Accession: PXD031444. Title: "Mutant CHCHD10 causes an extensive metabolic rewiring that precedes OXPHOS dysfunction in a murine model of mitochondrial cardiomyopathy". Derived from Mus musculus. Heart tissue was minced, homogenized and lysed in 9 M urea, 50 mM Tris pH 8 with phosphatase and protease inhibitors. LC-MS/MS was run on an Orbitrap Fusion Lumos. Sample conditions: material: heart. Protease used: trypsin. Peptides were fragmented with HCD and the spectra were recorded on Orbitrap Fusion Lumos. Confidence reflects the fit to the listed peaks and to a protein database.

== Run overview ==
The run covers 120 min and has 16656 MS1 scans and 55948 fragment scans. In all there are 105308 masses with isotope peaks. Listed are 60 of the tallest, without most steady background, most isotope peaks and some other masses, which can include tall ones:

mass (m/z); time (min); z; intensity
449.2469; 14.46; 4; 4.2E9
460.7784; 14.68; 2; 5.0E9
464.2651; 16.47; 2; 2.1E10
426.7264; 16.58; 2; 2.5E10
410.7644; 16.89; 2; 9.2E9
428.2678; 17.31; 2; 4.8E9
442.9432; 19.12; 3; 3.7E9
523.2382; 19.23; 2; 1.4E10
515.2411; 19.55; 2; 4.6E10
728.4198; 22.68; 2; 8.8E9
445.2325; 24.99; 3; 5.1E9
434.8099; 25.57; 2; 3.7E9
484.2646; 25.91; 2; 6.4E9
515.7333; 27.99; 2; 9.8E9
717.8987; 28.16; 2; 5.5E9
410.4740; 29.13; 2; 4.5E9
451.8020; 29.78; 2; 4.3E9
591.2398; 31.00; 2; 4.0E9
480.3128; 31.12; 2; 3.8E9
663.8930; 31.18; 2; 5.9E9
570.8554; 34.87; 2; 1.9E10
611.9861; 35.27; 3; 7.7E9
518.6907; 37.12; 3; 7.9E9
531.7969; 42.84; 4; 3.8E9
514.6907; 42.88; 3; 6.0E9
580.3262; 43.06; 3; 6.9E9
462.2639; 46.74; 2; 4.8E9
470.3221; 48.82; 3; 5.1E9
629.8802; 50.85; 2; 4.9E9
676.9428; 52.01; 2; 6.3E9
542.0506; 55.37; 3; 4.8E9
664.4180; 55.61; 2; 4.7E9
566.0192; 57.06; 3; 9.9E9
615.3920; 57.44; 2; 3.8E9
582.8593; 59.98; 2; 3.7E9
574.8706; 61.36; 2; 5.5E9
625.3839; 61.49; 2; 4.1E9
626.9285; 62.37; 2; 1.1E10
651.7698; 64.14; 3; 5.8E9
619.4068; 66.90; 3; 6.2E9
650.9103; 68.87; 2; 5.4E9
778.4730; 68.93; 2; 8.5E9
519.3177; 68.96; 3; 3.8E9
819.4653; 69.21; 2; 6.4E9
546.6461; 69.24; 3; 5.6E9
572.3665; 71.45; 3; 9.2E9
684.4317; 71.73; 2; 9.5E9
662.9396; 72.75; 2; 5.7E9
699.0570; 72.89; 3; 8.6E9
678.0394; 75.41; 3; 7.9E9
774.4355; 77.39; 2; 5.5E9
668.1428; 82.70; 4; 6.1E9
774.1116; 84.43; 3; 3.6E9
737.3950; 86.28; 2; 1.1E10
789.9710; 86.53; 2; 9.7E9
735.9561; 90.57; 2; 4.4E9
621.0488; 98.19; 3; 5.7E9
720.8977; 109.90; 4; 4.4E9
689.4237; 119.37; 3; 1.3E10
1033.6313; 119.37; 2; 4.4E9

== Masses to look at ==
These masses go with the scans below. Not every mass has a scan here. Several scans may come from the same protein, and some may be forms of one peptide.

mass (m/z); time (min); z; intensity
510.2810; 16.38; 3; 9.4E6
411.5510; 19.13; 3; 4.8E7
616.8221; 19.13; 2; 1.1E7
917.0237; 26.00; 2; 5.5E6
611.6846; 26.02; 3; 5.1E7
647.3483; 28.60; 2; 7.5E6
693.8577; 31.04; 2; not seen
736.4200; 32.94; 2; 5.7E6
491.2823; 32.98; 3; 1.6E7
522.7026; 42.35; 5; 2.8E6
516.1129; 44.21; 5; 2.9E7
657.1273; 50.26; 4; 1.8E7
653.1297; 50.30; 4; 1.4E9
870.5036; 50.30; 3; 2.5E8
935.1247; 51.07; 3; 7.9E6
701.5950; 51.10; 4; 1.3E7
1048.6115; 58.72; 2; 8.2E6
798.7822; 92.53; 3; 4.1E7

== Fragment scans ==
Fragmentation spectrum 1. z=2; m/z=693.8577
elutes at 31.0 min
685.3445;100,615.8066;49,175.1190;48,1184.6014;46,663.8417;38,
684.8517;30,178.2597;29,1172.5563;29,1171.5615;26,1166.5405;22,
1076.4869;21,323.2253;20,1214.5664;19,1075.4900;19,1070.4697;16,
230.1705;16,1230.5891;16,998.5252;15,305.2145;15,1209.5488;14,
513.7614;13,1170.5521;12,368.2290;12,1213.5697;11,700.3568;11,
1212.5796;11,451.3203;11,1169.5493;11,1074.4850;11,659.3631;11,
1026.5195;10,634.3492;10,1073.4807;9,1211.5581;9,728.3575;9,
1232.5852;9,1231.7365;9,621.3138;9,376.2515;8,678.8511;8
Proposed sequence: (tmtpro)-ANSEVAQWR plus a sodium ion in place of a proton (+21.982 Da), site not determined
Posterior probability: 90%
Alternative assignments: -
From: Myosin-6 (Myh6, Q02566) (or a close relative)
Fragment annotation:
y1	175.1190
tag ion	305.2145
b1	376.2515
y5	659.3631
p-H2O^2	684.8517
p-NH3^2	685.3445
a4	700.3568
b4	728.3575
a7	998.5252
b7	1026.5195
a8	1184.6014
b8	1212.5796

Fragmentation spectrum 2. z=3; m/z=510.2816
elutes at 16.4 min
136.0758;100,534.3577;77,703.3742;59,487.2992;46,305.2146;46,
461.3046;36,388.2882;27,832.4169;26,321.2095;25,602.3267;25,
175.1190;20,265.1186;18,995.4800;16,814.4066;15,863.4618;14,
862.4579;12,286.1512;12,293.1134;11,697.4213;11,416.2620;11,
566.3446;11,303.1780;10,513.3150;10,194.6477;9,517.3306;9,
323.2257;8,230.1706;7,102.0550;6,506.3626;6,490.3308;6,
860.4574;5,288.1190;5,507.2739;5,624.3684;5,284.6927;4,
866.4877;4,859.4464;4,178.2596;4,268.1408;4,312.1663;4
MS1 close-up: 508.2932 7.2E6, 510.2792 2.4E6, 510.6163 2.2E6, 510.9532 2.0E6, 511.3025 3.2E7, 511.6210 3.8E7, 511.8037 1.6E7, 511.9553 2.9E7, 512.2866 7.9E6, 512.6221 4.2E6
Proposed sequence: TK(tmtpro)YETDAIQR
Posterior probability: 99%
Alternative assignments: -
From: Myosin-6 (Myh6, Q02566) (or a close relative)
Fragment annotation:
imm. E	102.0550
imm. Y	136.0758
y1	175.1190
int YE-CO	265.1186
y2-NH3	286.1512
int TDA	288.1190
int YE	293.1134
y2	303.1780
tag ion	305.2146
y3	416.2620
y4	487.2992
a2	506.3626
b2-NH3	517.3306
b2	534.3577
y5	602.3267
b3	697.4213
y6	703.3742
y7-H2O	814.4066
y7	832.4169
y8	995.4800

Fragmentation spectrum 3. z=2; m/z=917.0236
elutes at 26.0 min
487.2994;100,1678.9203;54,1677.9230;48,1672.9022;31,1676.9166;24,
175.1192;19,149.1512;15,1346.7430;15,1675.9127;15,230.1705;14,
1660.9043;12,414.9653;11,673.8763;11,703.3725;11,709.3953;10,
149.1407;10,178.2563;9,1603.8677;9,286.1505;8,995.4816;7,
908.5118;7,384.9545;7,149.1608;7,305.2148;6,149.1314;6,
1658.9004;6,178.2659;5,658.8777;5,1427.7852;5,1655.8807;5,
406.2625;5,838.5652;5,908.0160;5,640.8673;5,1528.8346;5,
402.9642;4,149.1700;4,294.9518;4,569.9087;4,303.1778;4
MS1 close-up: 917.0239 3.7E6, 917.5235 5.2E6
Relative to scan 2, the neutral mass is about 304.21 Da heavier. Recurring here: that scan's y1, y2, y4, y6 and y8. Moved by the same mass: scan 2's b2 to 838.5652.
Proposed sequence: (tmtpro)-TK(tmtpro)YETDAIQR
Posterior probability: 99%
Alternative assignments: -
From: Myosin-6 (Myh6, Q02566) (or a close relative)
Fragment annotation:
y1	175.1192
y2-NH3	286.1505
y2	303.1778
tag ion	305.2148
b1	406.2625
y4	487.2994
b6^2	673.8763
y6	703.3725
b7^2	709.3953
b2	838.5652
p-H2O^2	908.0160
p-NH3^2	908.5118
y8	995.4816
b6	1346.7430
y9	1427.7852

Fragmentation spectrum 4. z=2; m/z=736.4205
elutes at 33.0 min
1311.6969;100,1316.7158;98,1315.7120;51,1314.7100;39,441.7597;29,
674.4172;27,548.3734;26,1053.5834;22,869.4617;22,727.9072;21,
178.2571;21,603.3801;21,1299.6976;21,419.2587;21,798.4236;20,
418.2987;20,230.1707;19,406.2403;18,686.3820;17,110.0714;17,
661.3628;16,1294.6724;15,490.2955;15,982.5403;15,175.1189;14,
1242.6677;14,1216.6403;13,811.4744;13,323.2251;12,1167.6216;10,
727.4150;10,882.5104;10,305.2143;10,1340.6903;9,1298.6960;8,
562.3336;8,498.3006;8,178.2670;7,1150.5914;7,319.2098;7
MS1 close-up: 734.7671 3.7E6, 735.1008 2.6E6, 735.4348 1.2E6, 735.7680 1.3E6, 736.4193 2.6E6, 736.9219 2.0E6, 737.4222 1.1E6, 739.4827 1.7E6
Proposed sequence: (tmtpro)-NALAHALQSSR
Posterior probability: 99%
Alternative assignments: -
From: Myosin-6 (Myh6, Q02566) (or a close relative)
Fragment annotation:
imm. H	110.0714
y1	175.1189
tag ion	305.2143
b5^2	406.2403
b1	419.2587
b6^2	441.7597
b2	490.2955
b7^2	498.3006
b8^2	562.3336
b3	603.3801
y6	661.3628
b4	674.4172
p-H2O^2	727.4150
p-NH3^2	727.9072
y7	798.4236
b5	811.4744
y8	869.4617
b6	882.5104
y9	982.5403
y10	1053.5834

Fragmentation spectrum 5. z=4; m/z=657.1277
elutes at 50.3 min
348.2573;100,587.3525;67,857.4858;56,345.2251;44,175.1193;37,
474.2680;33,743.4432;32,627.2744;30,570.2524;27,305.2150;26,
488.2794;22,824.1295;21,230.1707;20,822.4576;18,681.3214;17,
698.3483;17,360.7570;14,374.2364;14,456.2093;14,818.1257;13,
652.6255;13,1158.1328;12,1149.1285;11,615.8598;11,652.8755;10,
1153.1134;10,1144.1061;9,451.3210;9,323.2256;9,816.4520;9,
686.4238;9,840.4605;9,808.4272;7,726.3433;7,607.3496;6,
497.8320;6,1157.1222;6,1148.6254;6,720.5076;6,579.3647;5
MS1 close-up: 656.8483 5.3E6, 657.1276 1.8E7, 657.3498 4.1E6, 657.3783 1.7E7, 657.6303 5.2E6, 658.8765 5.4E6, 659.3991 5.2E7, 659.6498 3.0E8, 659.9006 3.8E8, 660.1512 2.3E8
Proposed sequence: (tmtpro)-GK(tmtpro)LSYTQQM(ox)EDLK(tmtpro)R
Posterior probability: 90%
Alternative assignments: -
From: Myosin-6 (Myh6, Q02566)
Fragment annotation:
y1	175.1193
tag ion	305.2150
y3^2	360.7570
b4^2	497.8320
b5^2	579.3647
p-H2O^4	652.6255
p-NH3^4	652.8755
y3	720.5076
b9-H2O^2	822.4576

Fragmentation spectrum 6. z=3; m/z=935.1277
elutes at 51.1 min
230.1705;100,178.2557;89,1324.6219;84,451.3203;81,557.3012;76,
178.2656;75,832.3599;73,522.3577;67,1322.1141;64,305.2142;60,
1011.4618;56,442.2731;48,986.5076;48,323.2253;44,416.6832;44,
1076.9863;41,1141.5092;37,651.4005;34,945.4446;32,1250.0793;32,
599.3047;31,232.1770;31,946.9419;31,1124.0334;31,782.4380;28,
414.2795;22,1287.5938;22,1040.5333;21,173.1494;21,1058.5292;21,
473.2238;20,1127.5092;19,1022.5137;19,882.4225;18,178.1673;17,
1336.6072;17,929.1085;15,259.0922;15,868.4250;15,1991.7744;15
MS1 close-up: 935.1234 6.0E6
Proposed sequence: (tmtpro)-HDC(cam)DLLREQYEEEMEAK(tmtpro)
Posterior probability: 99%
Alternative assignments: -
From: Myosin-6 (Myh6, Q02566)
Fragment annotation:
int EE	259.0922
tag ion	305.2142
a1	414.2795
b4^2	416.6832
b1	442.2731
y1	451.3203
b5^2	473.2238
y2	522.3577
b2	557.3012
b7-NH3^2	599.3047
y3	651.4005
y4	782.4380
b4	832.3599
b11^2	882.4225
b5	945.4446
b12^2	946.9419
y13^2	986.5076
b13^2	1011.4618
y6-H2O	1022.5137
y6	1040.5333
b6	1058.5292
b14^2	1076.9863
y15^2	1124.0334
b15^2	1141.5092

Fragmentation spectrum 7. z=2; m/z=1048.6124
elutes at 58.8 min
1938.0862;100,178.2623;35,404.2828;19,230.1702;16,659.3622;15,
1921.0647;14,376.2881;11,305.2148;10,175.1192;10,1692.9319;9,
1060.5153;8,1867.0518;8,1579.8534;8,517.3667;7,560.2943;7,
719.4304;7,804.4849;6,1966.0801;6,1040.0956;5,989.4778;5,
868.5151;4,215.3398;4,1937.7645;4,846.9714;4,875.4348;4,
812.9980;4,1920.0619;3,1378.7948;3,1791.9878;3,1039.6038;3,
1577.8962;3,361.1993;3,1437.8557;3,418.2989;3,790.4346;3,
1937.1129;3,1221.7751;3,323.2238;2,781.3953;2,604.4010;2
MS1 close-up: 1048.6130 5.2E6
Against scan 1, the neutral mass is about 709.51 Da heavier. Recurring here: that scan's y1 and y5. Moved by the same mass: scan 1's b4 to 1437.8557 (b8 here).
Proposed sequence: (tmtpro)-VLSK(tmtpro)ANSEVAQWR
Posterior probability: 99%
Alternative assignments: -
From: Myosin-6 (Myh6, Q02566) (or a close relative)
Fragment annotation:
y1	175.1192
tag ion	305.2148
y2	361.1993
a1	376.2881
b1	404.2828
b2	517.3667
y4	560.2943
b3	604.4010
y5	659.3622
b8^2	719.4304
y11^2	790.4346
b10^2	804.4849
y12^2	846.9714
b11^2	868.5151
y7	875.4348
y8	989.4778
p-H2O^2	1039.6038
p-NH3^2	1040.0956
y9	1060.5153
b6	1221.7751
b8	1437.8557
y11	1579.8534
y12	1692.9319

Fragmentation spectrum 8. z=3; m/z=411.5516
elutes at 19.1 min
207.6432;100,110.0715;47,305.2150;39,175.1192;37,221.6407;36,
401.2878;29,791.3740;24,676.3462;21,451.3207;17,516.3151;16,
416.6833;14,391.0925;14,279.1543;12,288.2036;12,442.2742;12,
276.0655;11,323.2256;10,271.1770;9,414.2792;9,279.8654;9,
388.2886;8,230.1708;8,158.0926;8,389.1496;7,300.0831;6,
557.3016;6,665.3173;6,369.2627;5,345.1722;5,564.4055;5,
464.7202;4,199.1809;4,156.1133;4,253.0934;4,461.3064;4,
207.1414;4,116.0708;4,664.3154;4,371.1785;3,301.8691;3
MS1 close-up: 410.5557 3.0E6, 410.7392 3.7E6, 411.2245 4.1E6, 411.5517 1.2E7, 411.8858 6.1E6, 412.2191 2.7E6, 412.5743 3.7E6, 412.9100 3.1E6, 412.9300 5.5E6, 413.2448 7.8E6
Against scan 6, the neutral mass is about 1570.73 Da lighter. Recurring here: that scan's b1, b2 and b4^2.
Proposed sequence: (tmtpro)-HDC(cam)DLLR
Posterior probability: 99%
Alternative assignments: -
From: Myosin-6 (Myh6, Q02566) (or a close relative)
Fragment annotation:
imm. H	110.0715
y1-NH3	158.0926
y1	175.1192
b1^2	221.6407
y2-NH3	271.1770
int DC(cam)	276.0655
b2^2	279.1543
y2	288.2036
tag ion	305.2150
int C(cam)DL	389.1496
int DC(cam)D	391.0925
y3	401.2878
a1	414.2792
b4^2	416.6833
b1	442.2742
y4	516.3151
b2	557.3016
y5	676.3462
y6	791.3740

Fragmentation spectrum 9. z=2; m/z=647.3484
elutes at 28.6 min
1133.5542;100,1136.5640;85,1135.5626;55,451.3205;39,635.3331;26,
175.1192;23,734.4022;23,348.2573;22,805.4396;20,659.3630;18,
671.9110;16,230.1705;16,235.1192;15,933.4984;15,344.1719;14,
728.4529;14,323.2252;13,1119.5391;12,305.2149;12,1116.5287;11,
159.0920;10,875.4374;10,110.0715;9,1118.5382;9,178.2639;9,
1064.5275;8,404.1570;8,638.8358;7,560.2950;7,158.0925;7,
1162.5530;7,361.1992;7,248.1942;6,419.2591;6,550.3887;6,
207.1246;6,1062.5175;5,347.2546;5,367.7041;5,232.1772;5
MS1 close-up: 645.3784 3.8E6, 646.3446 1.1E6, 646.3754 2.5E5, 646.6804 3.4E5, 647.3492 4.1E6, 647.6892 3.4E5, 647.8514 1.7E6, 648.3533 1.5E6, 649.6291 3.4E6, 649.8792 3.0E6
Against scan 7, this peptide measures about 802.53 Da lighter. Shared peaks include scan 7's y1, y2, y4, y5 and y7. Shifted by that mass: that scan's b8 to 635.3331 (b3 here).
Proposed sequence: (tmtpro)-NSEVAQWR
Posterior probability: 99%
Alternative assignments: -
From: Myosin-6 (Myh6, Q02566) (or a close relative)
Fragment annotation:
y1-NH3	158.0925
imm. W	159.0920
y1	175.1192
tag ion	305.2149
y2-NH3	344.1719
y2	361.1992
b1	419.2591
y4	560.2950
b3	635.3331
p-NH3^2	638.8358
y5	659.3630
b4	734.4022
b5	805.4396
y7	875.4374
b6	933.4984

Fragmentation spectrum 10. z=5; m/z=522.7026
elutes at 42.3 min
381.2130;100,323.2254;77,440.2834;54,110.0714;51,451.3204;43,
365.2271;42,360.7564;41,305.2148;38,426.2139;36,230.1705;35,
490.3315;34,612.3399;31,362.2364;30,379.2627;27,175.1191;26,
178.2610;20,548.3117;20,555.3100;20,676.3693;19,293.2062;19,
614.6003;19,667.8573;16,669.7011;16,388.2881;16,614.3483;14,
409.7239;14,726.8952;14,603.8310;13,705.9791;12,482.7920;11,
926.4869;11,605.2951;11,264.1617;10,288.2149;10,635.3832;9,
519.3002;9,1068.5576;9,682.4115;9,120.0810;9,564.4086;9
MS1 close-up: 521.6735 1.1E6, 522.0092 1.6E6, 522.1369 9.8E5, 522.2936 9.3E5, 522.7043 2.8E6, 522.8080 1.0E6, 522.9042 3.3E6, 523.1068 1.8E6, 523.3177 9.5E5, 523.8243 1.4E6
Proposed sequence: (tmtpro)-GK(tmtpro)LSYTQQMEDLK(tmtpro)R
Posterior probability: 99%
Alternative assignments: -
From: Myosin-6 (Myh6, Q02566)
Fragment annotation:
y1	175.1191
tag ion	305.2148
y3^2	360.7564
b1	362.2364
y5^2	482.7920
p-NH3^5	519.3002
y6^2	548.3117
y7-NH3^2	603.8310
y7^2	612.3399
y8-NH3^2	667.8573
y8^2	676.3693
y9^2	726.8952

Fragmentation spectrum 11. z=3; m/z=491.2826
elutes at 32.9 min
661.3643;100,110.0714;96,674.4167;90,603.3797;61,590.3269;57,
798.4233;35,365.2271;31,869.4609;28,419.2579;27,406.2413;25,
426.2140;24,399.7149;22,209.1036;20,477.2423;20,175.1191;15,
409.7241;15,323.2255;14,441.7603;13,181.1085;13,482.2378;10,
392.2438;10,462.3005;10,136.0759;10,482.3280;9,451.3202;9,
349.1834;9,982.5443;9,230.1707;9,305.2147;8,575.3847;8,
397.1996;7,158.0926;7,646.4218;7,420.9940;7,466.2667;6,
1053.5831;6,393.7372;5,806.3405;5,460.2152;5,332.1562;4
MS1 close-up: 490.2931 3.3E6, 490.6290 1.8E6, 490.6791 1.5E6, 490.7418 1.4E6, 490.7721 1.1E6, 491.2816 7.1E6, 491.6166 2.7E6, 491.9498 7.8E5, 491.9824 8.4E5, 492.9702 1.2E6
The same neutral mass as scan 4, at another charge and at about the same time. The peaks in common include scan 4's b5^2, b6^2, y1, y6, y7, y8, y9 and y10.
Proposed sequence: (tmtpro)-NALAHALQSSR
Posterior probability: 99%
Alternative assignments: -
From: Myosin-6 (Myh6, Q02566) (or a close relative)
Fragment annotation:
imm. H	110.0714
y1-NH3	158.0926
y1	175.1191
int AH-CO	181.1085
int AH	209.1036
tag ion	305.2147
y3-NH3	332.1562
y3	349.1834
y7^2	399.7149
b5^2	406.2413
b1	419.2579
b6^2	441.7603
y4-NH3	460.2152
a2	462.3005
y4	477.2423
a3	575.3847
y5	590.3269
b3	603.3797
a4	646.4218
y6	661.3643
b4	674.4167
y7	798.4233
y8	869.4609
y9	982.5443
y10	1053.5831

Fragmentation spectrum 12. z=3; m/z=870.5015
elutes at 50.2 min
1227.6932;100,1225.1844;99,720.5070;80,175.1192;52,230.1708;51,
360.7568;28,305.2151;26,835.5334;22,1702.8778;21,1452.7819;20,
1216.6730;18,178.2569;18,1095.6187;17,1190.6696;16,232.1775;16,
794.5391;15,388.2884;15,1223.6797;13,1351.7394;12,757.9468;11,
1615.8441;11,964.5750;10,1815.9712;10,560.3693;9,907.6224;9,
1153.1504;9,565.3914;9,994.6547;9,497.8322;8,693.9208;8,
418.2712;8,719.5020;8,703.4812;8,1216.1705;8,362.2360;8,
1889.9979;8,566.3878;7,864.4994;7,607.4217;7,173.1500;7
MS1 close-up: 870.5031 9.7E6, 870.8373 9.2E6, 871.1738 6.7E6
Same neutral mass as scan 10, at another charge, but 8 min later. Shared peaks include scan 10's b1, y1 and y3^2.
Proposed sequence: (tmtpro)-GK(tmtpro)LSYTQQMEDLK(tmtpro)R
Posterior probability: 99%
Alternative assignments: -
From: Myosin-6 (Myh6, Q02566)
Fragment annotation:
y1	175.1192
tag ion	305.2151
y3^2	360.7568
b1	362.2360
y4^2	418.2712
b4^2	497.8322
y2	607.4217
b7^2	693.9208
y3-NH3	703.4812
y3	720.5070
b8^2	757.9468
b2	794.5391
y4	835.5334
p-H2O^3	864.4994
b3	907.6224
y5	964.5750
b4	994.6547
y6	1095.6187
y7	1223.6797
y8	1351.7394
y9	1452.7819
y10	1615.8441
y11	1702.8778
y12	1815.9712
b11	1889.9979

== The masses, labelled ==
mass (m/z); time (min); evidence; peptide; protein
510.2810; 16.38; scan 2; TK(tmtpro)YETDAIQR; Myh6 (or a close relative)
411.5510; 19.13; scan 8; (tmtpro)-HDC(cam)DLLR; Myh6 (or a close relative)
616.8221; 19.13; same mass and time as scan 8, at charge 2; (tmtpro)-HDC(cam)DLLR; Myh6 (or a close relative)
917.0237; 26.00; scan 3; (tmtpro)-TK(tmtpro)YETDAIQR; Myh6 (or a close relative)
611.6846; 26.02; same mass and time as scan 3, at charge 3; (tmtpro)-TK(tmtpro)YETDAIQR; Myh6 (or a close relative)
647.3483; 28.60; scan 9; (tmtpro)-NSEVAQWR; Myh6 (or a close relative)
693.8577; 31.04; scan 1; (tmtpro)-ANSEVAQWR and a sodium ion in place of a proton (+21.982 Da), position not fixed by the fragments; Myh6 (or a close relative)
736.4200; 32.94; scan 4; (tmtpro)-NALAHALQSSR; Myh6 (or a close relative)
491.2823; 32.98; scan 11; (tmtpro)-NALAHALQSSR; Myh6 (or a close relative)
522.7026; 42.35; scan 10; (tmtpro)-GK(tmtpro)LSYTQQMEDLK(tmtpro)R; Myh6
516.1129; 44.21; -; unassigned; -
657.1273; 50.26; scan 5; (tmtpro)-GK(tmtpro)LSYTQQM(ox)EDLK(tmtpro)R; Myh6
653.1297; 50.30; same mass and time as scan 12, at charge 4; (tmtpro)-GK(tmtpro)LSYTQQMEDLK(tmtpro)R; Myh6
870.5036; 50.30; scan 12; (tmtpro)-GK(tmtpro)LSYTQQMEDLK(tmtpro)R; Myh6
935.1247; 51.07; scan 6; (tmtpro)-HDC(cam)DLLREQYEEEMEAK(tmtpro); Myh6
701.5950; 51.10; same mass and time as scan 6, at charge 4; (tmtpro)-HDC(cam)DLLREQYEEEMEAK(tmtpro); Myh6
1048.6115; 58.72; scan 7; (tmtpro)-VLSK(tmtpro)ANSEVAQWR; Myh6 (or a close relative)
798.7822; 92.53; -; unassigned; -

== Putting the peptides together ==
- Scans 1, 2, 3, 4, 5, 6, 7, 8, 9, 10, 11 and 12: 8 peptides of Myosin-6 (Myh6, Q02566). These scans cover residues 1306-1319, 1329-1356 and 1362-1384 of its 1938 residues. 6 of the peptides could also come from a close relative.